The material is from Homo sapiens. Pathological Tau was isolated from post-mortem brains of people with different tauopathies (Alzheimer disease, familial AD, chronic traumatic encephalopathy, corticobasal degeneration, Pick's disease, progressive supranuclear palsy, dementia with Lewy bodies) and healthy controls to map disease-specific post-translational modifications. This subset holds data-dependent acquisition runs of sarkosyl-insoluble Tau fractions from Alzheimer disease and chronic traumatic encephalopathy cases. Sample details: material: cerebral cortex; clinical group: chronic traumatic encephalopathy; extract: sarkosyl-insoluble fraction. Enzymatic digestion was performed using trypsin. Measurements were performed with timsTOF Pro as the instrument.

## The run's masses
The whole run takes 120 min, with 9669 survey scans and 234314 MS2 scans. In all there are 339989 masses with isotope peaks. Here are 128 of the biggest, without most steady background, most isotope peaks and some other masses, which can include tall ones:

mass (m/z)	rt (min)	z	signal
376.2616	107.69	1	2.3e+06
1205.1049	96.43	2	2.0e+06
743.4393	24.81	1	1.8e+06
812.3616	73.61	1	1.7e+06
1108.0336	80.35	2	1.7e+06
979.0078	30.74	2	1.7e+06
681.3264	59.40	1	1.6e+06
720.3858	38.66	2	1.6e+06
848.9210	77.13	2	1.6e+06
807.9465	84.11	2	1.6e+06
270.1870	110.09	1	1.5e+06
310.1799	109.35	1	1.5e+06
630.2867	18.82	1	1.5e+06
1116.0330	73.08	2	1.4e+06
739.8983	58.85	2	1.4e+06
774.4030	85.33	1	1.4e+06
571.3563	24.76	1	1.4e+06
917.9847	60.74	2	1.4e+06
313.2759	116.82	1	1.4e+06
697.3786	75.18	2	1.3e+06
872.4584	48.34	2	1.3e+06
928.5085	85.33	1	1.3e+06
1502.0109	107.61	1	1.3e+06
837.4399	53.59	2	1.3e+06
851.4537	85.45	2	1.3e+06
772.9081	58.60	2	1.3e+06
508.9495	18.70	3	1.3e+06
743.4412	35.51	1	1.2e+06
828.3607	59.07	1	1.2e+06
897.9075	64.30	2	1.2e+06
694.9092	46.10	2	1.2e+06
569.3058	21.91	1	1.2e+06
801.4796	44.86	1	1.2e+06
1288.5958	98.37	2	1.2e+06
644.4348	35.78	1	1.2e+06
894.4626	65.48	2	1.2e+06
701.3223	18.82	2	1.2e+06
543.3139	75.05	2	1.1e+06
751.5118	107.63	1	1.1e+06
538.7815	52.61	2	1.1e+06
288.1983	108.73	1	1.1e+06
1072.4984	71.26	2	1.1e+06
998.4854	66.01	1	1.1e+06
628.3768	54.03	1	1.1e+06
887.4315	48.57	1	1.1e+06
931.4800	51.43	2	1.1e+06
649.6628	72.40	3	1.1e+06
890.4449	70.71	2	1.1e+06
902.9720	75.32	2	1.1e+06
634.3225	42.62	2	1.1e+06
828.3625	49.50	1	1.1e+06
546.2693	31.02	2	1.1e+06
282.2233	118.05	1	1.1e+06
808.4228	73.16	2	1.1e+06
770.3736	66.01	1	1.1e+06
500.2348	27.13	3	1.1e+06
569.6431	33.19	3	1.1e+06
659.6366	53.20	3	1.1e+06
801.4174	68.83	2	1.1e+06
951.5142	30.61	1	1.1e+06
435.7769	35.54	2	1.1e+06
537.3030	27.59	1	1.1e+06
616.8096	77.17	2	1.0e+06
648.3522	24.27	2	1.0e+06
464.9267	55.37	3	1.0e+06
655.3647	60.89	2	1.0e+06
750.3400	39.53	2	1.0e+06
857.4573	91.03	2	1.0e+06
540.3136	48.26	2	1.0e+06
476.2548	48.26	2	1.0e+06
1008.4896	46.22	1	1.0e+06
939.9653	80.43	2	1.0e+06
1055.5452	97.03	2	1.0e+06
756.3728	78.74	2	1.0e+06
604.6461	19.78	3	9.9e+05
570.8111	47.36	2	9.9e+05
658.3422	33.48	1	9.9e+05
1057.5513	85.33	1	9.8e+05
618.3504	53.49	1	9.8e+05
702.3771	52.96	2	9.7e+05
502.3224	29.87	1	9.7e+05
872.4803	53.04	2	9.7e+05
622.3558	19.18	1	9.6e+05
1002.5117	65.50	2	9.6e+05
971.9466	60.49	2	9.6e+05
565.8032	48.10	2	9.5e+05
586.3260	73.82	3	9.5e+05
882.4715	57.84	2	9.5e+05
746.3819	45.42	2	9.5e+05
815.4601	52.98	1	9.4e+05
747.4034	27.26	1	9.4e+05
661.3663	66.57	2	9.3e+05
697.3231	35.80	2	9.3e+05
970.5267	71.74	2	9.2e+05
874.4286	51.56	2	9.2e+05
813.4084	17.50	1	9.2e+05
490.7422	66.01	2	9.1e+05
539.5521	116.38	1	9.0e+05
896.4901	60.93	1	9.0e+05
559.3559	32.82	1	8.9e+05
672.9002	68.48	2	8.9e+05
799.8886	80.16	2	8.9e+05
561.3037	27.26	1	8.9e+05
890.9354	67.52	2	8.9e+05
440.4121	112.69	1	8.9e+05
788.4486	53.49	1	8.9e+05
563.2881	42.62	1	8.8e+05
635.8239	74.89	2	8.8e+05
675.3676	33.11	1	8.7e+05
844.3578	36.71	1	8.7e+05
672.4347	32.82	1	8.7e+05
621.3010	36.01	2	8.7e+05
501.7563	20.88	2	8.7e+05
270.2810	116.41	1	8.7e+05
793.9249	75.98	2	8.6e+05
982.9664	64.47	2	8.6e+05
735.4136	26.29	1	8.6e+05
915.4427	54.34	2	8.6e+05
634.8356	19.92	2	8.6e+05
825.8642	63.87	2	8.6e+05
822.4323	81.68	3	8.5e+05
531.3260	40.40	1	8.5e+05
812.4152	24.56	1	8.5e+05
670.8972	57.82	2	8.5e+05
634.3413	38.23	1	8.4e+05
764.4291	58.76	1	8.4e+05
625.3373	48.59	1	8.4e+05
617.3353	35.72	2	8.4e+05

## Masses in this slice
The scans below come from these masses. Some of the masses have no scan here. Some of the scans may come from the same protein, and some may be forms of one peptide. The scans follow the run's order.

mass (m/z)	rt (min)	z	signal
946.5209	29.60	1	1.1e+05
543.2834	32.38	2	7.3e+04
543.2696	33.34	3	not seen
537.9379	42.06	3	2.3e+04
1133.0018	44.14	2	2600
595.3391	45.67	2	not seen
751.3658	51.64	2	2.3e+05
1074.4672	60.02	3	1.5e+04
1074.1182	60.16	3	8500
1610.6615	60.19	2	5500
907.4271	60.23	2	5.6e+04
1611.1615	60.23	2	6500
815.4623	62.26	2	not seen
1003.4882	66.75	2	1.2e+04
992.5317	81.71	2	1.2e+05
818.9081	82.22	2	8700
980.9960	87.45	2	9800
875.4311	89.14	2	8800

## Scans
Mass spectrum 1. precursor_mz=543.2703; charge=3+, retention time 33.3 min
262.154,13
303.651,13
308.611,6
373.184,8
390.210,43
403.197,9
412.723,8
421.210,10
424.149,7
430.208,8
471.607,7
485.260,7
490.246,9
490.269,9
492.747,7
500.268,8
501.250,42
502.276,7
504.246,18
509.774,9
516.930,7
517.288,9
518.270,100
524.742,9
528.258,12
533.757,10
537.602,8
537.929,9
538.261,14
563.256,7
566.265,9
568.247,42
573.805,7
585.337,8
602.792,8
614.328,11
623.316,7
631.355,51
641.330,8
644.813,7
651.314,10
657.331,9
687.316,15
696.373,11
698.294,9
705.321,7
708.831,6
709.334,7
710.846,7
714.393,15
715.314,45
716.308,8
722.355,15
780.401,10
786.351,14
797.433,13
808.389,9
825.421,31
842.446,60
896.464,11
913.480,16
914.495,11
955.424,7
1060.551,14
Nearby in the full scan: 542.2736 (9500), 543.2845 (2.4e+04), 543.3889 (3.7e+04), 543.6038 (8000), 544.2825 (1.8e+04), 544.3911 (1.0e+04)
Marked peaks: 262.154 = y2, 390.210 = y3, 518.270 = y4, 631.355 = y5, 714.393 = y6, 842.446 = y7, 913.480 = y8, 1060.551 = y9, 421.210 = b3, 568.247 = b4, 715.314 = b5, 786.351 = b6, 373.184 = y3-17, 501.250 = y4-17, 614.328 = y5-17, 696.373 = y6-18, 825.421 = y7-17, 412.723 = y7-18(2+), 896.464 = y8-17, 403.197 = b3-18, 504.246 = b4-64, 651.314 = b5-64, 698.294 = b5-17, 722.355 = b6-64, 687.316 = a5, 537.602 = precursor-17(3+), 430.208 = internal FAQT(-18.01)
Putative IDs: {"KYEM(+15.99)FAQT(-18.01)LQQSR": "90%"}
From: Transitional endoplasmic reticulum ATPase (VCP, P55072)

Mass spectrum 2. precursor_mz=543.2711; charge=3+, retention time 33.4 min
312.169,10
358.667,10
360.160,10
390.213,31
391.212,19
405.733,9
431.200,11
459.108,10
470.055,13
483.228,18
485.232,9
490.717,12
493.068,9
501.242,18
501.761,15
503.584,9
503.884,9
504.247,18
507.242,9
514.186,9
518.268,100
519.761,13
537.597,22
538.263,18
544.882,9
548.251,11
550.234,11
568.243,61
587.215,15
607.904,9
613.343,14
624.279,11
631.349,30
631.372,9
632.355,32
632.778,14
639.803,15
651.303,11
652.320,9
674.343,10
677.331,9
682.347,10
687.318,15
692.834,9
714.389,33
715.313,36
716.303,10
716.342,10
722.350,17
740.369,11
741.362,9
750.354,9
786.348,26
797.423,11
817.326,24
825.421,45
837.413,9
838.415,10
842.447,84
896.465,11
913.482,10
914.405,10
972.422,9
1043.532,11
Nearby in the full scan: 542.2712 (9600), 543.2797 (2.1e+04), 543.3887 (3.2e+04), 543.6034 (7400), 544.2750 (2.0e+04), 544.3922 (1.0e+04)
Marked peaks: none made
Putative IDs: no peptide assigned

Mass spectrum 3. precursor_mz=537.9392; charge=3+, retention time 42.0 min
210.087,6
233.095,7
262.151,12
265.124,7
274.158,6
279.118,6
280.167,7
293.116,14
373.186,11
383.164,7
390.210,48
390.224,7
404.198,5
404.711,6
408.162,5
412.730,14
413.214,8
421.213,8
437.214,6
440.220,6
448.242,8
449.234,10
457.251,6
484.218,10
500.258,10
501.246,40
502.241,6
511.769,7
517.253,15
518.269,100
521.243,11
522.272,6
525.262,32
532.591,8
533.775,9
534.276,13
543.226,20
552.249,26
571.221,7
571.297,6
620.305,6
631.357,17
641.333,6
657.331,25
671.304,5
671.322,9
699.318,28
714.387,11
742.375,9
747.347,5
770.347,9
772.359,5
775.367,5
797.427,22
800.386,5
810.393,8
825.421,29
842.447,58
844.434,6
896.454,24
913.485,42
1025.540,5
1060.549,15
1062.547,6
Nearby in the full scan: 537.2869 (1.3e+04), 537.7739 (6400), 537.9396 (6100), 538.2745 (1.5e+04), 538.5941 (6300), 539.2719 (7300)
Against scan 1, this peptide measures about 15.99 Da lighter. Recurring here: that scan's y2, y3, y4, y5, y6, y7, y8 and y9. Moved by the same mass: scan 1's b4 to 552.249, b5 to 699.318, b6 to 770.347.
Marked peaks: 262.151 = y2, 390.210 = y3, 518.269 = y4, 631.357 = y5, 714.387 = y6, 842.447 = y7, 913.485 = y8, 457.251 = y8(2+), 1060.549 = y9, 421.213 = b3, 552.249 = b4, 699.318 = b5, 770.347 = b6, 373.186 = y3-17, 500.258 = y4-18, 501.246 = y4-17, 825.421 = y7-17, 413.214 = y7-17(2+), 896.454 = y8-17, 448.242 = y8-18(2+), 522.272 = y9-17(2+), 274.158 = b2-18, 671.322 = a5, 279.118 = internal MF, 293.116 = internal YE, 408.162 = internal EMF, 571.221 = internal YEMF
Putative IDs: {"KYEMFAQT(-18.01)LQQSR": "90%"}
From: Transitional endoplasmic reticulum ATPase (VCP, P55072)

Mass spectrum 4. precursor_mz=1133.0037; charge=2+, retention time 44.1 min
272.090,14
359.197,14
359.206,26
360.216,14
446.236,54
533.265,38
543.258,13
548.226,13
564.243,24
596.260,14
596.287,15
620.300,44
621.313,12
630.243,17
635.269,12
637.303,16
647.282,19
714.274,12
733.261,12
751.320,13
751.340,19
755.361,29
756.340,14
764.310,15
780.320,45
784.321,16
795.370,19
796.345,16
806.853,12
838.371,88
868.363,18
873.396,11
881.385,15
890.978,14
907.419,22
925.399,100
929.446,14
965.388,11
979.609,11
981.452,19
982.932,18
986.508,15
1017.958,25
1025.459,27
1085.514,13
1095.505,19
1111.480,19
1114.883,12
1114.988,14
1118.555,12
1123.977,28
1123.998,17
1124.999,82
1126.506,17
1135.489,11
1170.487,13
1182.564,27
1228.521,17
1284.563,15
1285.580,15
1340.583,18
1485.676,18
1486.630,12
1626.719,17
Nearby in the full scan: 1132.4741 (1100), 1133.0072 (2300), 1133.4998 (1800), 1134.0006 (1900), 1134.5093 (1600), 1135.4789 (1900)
Marked peaks: 359.206 = y3, 446.236 = y4, 533.265 = y5, 620.300 = y6, 751.340 = y7, 838.371 = y8, 925.399 = y9, 1095.505 = y11, 1182.564 = y12, 1485.676 = y15, 1025.459 = y20(2+), 564.243 = b5, 780.320 = b7, 1170.487 = b11, 1340.583 = b13, 647.282 = b6-18, 965.388 = b9-17, 1123.998 = precursor-18(2+)
Putative IDs: {"SQSFNTDTTTSGISSMSSSPSR": "99%"}
From: Rapamycin-insensitive companion of mTOR (RICTOR, Q6R327)

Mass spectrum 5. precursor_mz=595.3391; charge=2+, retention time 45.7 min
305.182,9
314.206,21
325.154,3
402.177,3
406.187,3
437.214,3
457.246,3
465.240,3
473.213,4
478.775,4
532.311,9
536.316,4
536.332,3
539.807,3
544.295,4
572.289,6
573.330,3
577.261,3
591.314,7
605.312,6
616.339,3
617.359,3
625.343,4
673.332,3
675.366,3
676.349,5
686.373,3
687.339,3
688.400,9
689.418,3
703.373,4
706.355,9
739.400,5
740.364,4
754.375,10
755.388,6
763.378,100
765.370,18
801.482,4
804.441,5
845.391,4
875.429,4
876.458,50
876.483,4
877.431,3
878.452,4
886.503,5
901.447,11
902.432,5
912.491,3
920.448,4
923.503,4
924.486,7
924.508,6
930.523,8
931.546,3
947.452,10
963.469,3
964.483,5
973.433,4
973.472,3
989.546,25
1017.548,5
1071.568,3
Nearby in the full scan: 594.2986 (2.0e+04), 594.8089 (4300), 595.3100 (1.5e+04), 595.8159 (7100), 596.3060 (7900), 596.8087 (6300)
Marked peaks: 305.182 = y3, 532.311 = y5, 706.355 = y6, 763.378 = y7, 876.458 = y8, 989.546 = y9, 314.206 = b3
Putative IDs: {"SLLIGC(+71.04)QVTGK": "99%"}
From: ATP-sensitive inward rectifier potassium channel 10 (KCNJ10, P78508)

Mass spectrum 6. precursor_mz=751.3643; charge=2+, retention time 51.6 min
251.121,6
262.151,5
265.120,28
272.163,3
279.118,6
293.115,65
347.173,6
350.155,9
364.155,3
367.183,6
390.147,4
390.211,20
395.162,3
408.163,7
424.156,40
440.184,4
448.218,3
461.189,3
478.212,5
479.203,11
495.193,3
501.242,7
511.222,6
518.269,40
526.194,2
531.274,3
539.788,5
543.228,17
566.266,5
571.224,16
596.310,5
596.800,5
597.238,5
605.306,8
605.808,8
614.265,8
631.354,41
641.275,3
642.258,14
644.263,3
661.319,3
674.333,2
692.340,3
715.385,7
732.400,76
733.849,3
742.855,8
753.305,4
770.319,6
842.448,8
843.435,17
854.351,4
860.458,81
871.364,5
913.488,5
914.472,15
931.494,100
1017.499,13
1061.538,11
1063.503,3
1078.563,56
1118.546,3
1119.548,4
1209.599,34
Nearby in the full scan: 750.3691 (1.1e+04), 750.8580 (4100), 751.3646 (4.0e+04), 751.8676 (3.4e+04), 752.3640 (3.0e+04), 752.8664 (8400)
Relative to scan 3, the neutral mass is about 110.08 Da lighter. Shared peaks include that scan's y2, y3, y4 and y5.
Marked peaks: 262.151 = y2, 390.211 = y3, 518.269 = y4, 631.354 = y5, 732.400 = y6, 860.458 = y7, 931.494 = y8, 1078.563 = y9, 539.788 = y9(2+), 1209.599 = y10, 605.306 = y10(2+), 293.115 = b2, 424.156 = b3, 571.224 = b4, 642.258 = b5, 770.319 = b6, 871.364 = b7, 501.242 = y4-17, 715.385 = y6-17, 842.448 = y7-18, 843.435 = y7-17, 913.488 = y8-18, 914.472 = y8-17, 1061.538 = y9-17, 531.274 = y9-17(2+), 596.310 = y10-18(2+), 596.800 = y10-17(2+), 661.319 = y11-17(2+), 854.351 = b7-17, 265.120 = a2, 543.228 = a4, 614.265 = a5, 742.855 = precursor-17(2+), 251.121 = internal MF-28, 279.118 = internal MF, 347.173 = internal FAQ, 350.155 = internal MFA, 448.218 = internal FAQT, 478.212 = internal MFAQ, 605.808 = y10(2+) 13C
Putative IDs: {"YEMFAQTLQQSR": "99%"}
From: Transitional endoplasmic reticulum ATPase (VCP, P55072)

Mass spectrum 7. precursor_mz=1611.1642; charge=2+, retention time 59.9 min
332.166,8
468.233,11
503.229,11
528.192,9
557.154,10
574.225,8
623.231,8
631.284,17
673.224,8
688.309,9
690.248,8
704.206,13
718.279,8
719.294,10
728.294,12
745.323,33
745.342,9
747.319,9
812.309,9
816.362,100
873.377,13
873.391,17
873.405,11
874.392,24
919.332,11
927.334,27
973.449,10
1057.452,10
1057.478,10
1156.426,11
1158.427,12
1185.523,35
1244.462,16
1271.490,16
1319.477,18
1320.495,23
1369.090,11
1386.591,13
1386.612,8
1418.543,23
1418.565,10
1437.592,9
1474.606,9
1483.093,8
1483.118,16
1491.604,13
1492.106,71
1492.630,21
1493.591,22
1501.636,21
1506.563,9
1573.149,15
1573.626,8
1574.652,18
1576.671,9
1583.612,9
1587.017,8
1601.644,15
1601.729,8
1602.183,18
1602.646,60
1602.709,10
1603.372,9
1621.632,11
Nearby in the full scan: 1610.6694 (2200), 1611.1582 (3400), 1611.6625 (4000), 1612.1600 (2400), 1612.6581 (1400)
Marked peaks: 1156.426 = y10, 1319.477 = y11, 1418.565 = y12, 332.166 = b3, 503.229 = b5, 631.284 = b6, 688.309 = b7, 745.323 = b8, 816.362 = b9, 873.391 = b10, 1057.478 = b12, 1185.523 = b13, 1386.612 = b16, 728.294 = b8-17, 1601.644 = precursor-18(2+), 874.392 = b10 13C
Putative IDs: {"FPSGNQGGAGPSQGSGGGTGGSVYTEDNDDDLYG as its M+1 isotope": "45%", "FPSGNQGGAGPSQGSGGGTGGSVYTEDN(+0.98)DDDLYG": "30%"}
From: Transitional endoplasmic reticulum ATPase (VCP, P55072), if the peptide is right

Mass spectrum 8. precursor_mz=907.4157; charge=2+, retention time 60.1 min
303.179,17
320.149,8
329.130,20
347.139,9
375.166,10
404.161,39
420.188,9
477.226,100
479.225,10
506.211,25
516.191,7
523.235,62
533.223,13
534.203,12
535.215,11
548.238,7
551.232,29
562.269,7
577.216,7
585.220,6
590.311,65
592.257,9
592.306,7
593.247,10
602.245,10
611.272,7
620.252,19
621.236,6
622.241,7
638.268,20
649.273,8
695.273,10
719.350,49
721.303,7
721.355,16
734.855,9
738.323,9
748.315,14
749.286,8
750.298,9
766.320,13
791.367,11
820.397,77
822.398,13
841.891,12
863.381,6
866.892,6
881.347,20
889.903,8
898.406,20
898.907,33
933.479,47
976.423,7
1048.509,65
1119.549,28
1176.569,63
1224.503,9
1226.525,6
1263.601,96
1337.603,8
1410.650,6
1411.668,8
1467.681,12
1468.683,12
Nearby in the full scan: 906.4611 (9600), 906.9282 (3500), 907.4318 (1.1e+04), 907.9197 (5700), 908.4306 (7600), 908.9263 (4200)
Marked peaks: 303.179 = y2, 477.226 = y3, 590.311 = y4, 719.350 = y5, 820.397 = y6, 933.479 = y7, 1048.509 = y8, 1119.549 = y9, 1176.569 = y10, 1263.601 = y11, 1410.650 = y12, 1467.681 = y13, 791.367 = y14(2+), 841.891 = y15(2+), 347.139 = b3, 404.161 = b4, 551.232 = b5, 638.268 = b6, 695.273 = b7, 766.320 = b8, 881.347 = b9, 1224.503 = b12, 1337.603 = b13, 329.130 = b3-18, 533.223 = b5-18, 534.203 = b5-17, 620.252 = b6-18, 621.236 = b6-17, 748.315 = b8-18, 749.286 = b8-17, 976.423 = b10-18, 523.235 = a5, 738.323 = a8, 898.406 = precursor-18(2+), 898.907 = precursor-17(2+), 420.188 = internal TNGF, 1468.683 = y13 13C
Putative IDs: {"MTNGFSGADLTEIC(+71.04)QR": "99%"}
From: Transitional endoplasmic reticulum ATPase (VCP, P55072)

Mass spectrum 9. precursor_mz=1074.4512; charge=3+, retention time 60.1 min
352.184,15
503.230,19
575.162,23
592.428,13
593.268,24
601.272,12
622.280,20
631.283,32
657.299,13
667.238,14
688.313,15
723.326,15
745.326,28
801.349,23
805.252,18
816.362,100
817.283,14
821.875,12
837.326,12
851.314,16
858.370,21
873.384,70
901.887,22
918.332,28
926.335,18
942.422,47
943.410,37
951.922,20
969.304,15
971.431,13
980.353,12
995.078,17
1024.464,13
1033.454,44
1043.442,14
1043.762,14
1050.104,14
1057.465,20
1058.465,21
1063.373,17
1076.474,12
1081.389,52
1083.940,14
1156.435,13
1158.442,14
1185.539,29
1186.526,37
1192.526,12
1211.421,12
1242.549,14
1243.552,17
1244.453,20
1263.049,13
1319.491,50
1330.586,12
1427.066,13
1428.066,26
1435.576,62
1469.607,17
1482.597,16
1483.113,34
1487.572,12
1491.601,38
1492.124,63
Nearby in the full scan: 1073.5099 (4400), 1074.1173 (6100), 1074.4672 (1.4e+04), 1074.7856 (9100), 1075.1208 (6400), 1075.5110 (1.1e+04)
Marked peaks: 352.184 = y3, 926.335 = y8, 1156.435 = y10, 1319.491 = y11, 503.230 = b5, 631.283 = b6, 688.313 = b7, 745.326 = b8, 816.362 = b9, 873.384 = b10, 1057.465 = b12, 1185.539 = b13, 1242.549 = b14, 1487.572 = y13-18, 1058.465 = b12 13C, 1243.552 = b14 13C
Putative IDs: {"FPSGNQGGAGPSQGSGGGTGGSVYTEDNDDDLYG as its M+1 isotope": "90%"}
From: Transitional endoplasmic reticulum ATPase (VCP, P55072)

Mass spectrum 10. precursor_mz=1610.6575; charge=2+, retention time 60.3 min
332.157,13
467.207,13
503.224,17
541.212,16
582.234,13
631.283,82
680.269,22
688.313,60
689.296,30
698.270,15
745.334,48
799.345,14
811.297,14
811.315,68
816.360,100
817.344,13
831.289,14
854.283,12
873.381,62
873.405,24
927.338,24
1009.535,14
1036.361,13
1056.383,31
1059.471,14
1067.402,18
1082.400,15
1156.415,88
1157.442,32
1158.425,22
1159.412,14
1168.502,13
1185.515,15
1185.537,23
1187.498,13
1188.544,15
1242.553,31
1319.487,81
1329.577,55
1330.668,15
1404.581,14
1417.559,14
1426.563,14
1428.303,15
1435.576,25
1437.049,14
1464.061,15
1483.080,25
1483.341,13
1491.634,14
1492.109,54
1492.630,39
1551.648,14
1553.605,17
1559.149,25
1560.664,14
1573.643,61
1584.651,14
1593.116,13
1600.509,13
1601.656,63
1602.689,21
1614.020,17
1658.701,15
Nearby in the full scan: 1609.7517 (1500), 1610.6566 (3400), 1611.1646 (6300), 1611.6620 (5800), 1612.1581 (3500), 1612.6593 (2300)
Marked peaks: 467.207 = y4, 582.234 = y5, 811.315 = y7, 1156.415 = y10, 1319.487 = y11, 332.157 = b3, 503.224 = b5, 631.283 = b6, 688.313 = b7, 745.334 = b8, 816.360 = b9, 873.381 = b10, 1185.537 = b13, 1242.553 = b14, 1329.577 = b15, 1658.701 = b20, 799.345 = b9-17, 1168.502 = b13-17, 1584.651 = b19-17, 1601.656 = precursor-18(2+)
Putative IDs: {"FPSGNQGGAGPSQGSGGGTGGSVYTEDNDDDLYG": "90%"}
From: Transitional endoplasmic reticulum ATPase (VCP, P55072)

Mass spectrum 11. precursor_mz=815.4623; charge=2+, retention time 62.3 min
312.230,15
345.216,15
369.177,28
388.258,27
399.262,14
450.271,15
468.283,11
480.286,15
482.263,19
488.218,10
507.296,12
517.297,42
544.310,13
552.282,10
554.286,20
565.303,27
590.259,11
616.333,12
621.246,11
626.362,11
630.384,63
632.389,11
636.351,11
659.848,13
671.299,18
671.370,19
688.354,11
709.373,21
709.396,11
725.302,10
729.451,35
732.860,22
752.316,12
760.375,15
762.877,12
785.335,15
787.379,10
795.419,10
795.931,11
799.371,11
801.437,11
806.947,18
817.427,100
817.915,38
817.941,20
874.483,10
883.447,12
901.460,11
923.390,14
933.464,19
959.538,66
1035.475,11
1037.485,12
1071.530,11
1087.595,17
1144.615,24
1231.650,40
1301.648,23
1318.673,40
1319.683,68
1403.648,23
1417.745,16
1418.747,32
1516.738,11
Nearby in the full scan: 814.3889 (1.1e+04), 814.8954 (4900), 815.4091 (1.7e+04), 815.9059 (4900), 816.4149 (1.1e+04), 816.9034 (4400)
Marked peaks: 388.258 = y3, 517.297 = y4, 630.384 = y5, 729.451 = y6, 959.538 = y8, 1087.595 = y9, 544.310 = y9(2+), 1144.615 = y10, 1231.650 = y11, 616.333 = y11(2+), 1318.673 = y12, 659.848 = y12(2+), 1417.745 = y13, 709.373 = y13(2+), 312.230 = b3, 399.262 = b4, 671.370 = b7, 901.460 = b9, 1301.648 = y12-17, 468.283 = b5-18, 883.447 = b9-18, 806.947 = precursor-17(2+)
Putative IDs: {"VLVSSGQTEVLEQLK": "99%"}
From: Adenomatous polyposis coli protein 2 (APC2, O95996)

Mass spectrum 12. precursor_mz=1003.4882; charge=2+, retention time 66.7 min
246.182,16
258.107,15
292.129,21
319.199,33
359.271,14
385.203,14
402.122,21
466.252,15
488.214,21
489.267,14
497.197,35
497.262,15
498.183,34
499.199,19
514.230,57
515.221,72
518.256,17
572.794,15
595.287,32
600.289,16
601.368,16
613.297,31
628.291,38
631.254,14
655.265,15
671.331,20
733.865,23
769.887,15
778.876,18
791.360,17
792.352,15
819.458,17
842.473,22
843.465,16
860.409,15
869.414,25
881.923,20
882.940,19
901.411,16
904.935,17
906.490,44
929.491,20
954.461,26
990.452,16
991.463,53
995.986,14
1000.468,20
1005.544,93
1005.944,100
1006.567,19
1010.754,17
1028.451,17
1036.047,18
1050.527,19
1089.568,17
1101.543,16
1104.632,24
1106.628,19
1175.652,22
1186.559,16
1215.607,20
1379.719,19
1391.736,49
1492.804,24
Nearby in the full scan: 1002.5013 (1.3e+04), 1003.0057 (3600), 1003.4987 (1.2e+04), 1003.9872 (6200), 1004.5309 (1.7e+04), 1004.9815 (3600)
Marked peaks: 246.182 = y2, 359.271 = y3, 842.473 = y8, 929.491 = y9, 1215.607 = y12, 402.122 = b4, 628.291 = b6, 791.360 = b7, 990.452 = b9, 497.197 = b5-18, 498.183 = b5-17, 901.411 = b8-18
Putative IDs: {"DGDNIIYQASSPDEAALVK": "90%"}
From: Phospholipid-transporting ATPase IB (ATP8A2, Q9NTI2)
Further peaks fit a co-eluting peptide: EQANAVSEAVVSSVNTVATK/2 at m/z 1002.52, with 258.107 = b2, 319.199 = y3, 613.297 = b6, 819.458 = y8, 906.490 = y9, 1104.632 = y11, 1391.736 = y14

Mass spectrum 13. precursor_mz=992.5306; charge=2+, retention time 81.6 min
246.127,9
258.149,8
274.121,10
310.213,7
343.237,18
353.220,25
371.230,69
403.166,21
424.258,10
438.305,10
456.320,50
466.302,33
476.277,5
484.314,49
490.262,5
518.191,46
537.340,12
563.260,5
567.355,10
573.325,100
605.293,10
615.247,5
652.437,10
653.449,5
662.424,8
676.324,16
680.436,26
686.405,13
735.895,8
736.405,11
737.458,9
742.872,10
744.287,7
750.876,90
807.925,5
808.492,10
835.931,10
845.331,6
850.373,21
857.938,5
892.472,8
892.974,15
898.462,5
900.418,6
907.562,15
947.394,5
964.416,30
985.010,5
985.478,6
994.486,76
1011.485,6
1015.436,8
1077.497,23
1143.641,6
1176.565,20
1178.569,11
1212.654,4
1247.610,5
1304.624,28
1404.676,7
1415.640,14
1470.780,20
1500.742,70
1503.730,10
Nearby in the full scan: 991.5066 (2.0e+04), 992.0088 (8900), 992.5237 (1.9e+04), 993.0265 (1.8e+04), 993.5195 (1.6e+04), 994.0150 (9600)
Marked peaks: 490.262 = y5, 605.293 = y6, 676.324 = y7, 850.373 = y8, 964.416 = y9, 1077.497 = y10, 1176.565 = y11, 1247.610 = y12, 1304.624 = y13, 1500.742 = y15, 750.876 = y15(2+), 835.931 = y17(2+), 892.472 = y18(2+), 371.230 = b4, 484.314 = b5, 680.436 = b7, 737.458 = b8, 808.492 = b9, 907.562 = b10, 258.149 = y3-17, 947.394 = y9-17, 353.220 = b4-18, 466.302 = b5-18, 662.424 = b7-18, 343.237 = a4, 456.320 = a5, 652.437 = a7, 310.213 = internal LPV, 424.258 = internal PVGAV, 537.340 = internal PVGAVI, 892.974 = y18(2+) 13C
Putative IDs: {"ISLGLPVGAVINC(+71.04)ADNTGAK": "99%"}
From: Large ribosomal subunit protein uL14 (RPL23, P62829)

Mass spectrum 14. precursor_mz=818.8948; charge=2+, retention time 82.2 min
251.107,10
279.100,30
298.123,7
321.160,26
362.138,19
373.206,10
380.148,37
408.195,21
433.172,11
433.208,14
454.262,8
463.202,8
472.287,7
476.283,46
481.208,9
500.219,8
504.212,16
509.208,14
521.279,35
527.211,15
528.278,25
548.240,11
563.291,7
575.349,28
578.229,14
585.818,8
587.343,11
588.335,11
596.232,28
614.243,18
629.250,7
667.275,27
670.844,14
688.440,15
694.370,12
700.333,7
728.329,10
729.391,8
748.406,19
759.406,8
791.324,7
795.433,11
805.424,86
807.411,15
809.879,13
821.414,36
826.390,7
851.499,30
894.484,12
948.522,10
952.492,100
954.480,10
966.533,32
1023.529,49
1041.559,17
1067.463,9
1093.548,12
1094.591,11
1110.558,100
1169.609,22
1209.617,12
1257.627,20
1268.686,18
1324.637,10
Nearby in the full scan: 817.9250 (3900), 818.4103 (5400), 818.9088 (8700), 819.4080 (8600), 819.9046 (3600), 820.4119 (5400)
Marked peaks: 321.160 = y2, 408.195 = y3, 521.279 = y4, 748.406 = y6, 805.424 = y7, 952.492 = y8, 1023.529 = y9, 1110.558 = y10, 1257.627 = y11, 279.100 = b2, 380.148 = b3, 527.211 = b4, 614.243 = b5, 1093.548 = y10-17, 670.844 = y12-18(2+), 362.138 = b3-18, 509.208 = b4-18, 596.232 = b5-18, 667.275 = b6-18, 251.107 = a2, 809.879 = precursor-18(2+)
Putative IDs: {"YDTFSAFGNILSC(+71.04)K": "99%"}
From: Polyadenylate-binding protein 1 (PABPC1, P11940) (or a close relative)

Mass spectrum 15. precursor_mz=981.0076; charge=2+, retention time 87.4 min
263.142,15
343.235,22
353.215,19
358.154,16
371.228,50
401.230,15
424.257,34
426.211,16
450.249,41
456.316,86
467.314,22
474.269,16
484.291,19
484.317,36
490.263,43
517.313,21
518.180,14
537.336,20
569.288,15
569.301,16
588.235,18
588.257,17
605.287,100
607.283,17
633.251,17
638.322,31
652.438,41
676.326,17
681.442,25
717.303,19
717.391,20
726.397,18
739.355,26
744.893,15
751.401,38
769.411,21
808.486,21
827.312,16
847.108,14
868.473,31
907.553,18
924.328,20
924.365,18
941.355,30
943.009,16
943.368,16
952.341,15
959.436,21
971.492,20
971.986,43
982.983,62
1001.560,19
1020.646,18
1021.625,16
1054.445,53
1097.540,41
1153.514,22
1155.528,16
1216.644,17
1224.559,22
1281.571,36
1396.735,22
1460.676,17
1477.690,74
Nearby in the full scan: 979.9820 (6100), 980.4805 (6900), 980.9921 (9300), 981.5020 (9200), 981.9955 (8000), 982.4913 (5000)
Against scan 13, this peptide measures about 23.05 Da lighter. Shared peaks include that scan's b4, b5, b9, b10, y5, y6 and y7. Moved by the same mass: that scan's y8 to 827.312, y9 to 941.355, y10 to 1054.445, y11 to 1153.514, y12 to 1224.559.
Marked peaks: 490.263 = y5, 605.287 = y6, 676.326 = y7, 827.312 = y8, 941.355 = y9, 1054.445 = y10, 1153.514 = y11, 1224.559 = y12, 1281.571 = y13, 1477.690 = y15, 739.355 = y15(2+), 371.228 = b4, 484.317 = b5, 808.486 = b9, 907.553 = b10, 1020.646 = b11, 588.257 = y6-17, 924.328 = y9-17, 1460.676 = y15-17, 353.215 = b4-18, 343.235 = a4, 456.316 = a5, 971.986 = precursor-18(2+), 424.257 = internal PVGAV, 537.336 = internal PVGAVI
Putative IDs: {"ISLGLPVGAVINC(+47.98)ADNTGAK": "90%"}
From: Large ribosomal subunit protein uL14 (RPL23, P62829)

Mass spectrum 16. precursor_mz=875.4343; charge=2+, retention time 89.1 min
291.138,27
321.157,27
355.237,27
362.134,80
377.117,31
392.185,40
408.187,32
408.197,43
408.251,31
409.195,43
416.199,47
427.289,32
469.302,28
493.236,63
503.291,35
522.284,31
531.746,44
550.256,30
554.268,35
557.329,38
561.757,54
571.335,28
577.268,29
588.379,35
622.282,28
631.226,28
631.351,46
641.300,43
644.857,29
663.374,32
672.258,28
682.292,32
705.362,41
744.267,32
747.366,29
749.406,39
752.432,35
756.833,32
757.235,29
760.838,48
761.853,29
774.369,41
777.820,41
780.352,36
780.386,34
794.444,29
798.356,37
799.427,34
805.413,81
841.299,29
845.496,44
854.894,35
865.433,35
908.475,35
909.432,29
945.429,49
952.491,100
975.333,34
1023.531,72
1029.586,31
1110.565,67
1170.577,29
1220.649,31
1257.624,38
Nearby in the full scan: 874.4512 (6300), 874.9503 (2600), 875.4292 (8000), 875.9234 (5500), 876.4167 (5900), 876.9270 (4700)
Relative to scan 14, this peptide measures about 113.08 Da heavier. Shared peaks include that scan's y2, y3, y7, y8, y9, y10 and y11. Shifted by that mass: scan 14's b2 to 392.185 (b3 here), b3 to 493.236 (b4 here).
Marked peaks: 321.157 = y2, 408.187 = y3, 805.413 = y7, 952.491 = y8, 1023.531 = y9, 1110.565 = y10, 1257.624 = y11, 392.185 = b3, 493.236 = b4, 798.356 = b7, 945.429 = b8, 622.282 = b5-18, 780.352 = b7-18
Putative IDs: {"LYDTFSAFGNILSC(+71.04)K": "99%"}
From: Polyadenylate-binding protein 1 (PABPC1, P11940) (or a close relative)

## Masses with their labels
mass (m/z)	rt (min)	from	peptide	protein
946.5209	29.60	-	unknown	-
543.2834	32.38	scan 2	unknown	-
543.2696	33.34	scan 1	KYEM(+15.99)FAQT(-18.01)LQQSR	VCP
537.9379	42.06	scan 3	KYEMFAQT(-18.01)LQQSR	VCP
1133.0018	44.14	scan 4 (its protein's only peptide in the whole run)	SQSFNTDTTTSGISSMSSSPSR	RICTOR (rests on one peptide)
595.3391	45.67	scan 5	SLLIGC(+71.04)QVTGK	KCNJ10
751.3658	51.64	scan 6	YEMFAQTLQQSR	VCP
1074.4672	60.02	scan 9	FPSGNQGGAGPSQGSGGGTGGSVYTEDNDDDLYG as its M+1 isotope	VCP
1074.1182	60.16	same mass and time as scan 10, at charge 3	FPSGNQGGAGPSQGSGGGTGGSVYTEDNDDDLYG	VCP
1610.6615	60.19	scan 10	FPSGNQGGAGPSQGSGGGTGGSVYTEDNDDDLYG	VCP
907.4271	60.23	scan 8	MTNGFSGADLTEIC(+71.04)QR	VCP
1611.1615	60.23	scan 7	FPSGNQGGAGPSQGSGGGTGGSVYTEDNDDDLYG as its M+1 isotope (only a guess)	VCP, if the peptide is right
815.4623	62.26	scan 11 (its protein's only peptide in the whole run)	VLVSSGQTEVLEQLK	APC2 (rests on one peptide)
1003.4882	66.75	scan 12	DGDNIIYQASSPDEAALVK	ATP8A2
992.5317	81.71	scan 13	ISLGLPVGAVINC(+71.04)ADNTGAK	RPL23
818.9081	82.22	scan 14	YDTFSAFGNILSC(+71.04)K	PABPC1 (or a close relative)
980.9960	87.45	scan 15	ISLGLPVGAVINC(+47.98)ADNTGAK	RPL23
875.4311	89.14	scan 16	LYDTFSAFGNILSC(+71.04)K	PABPC1 (or a close relative)

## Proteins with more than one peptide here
- Scans 1, 3, 6, 8, 9 and 10: 4 peptides of Transitional endoplasmic reticulum ATPase (VCP, P55072). These scans cover residues 678-693, 754-766 and 773-806 of its 806 residues. Scan 7 may belong here too.
- Scans 14 and 16: 2 peptides of Polyadenylate-binding protein 1 (PABPC1, P11940). These scans cover residues 115-129 of its 636 residues. Each could also come from a close relative.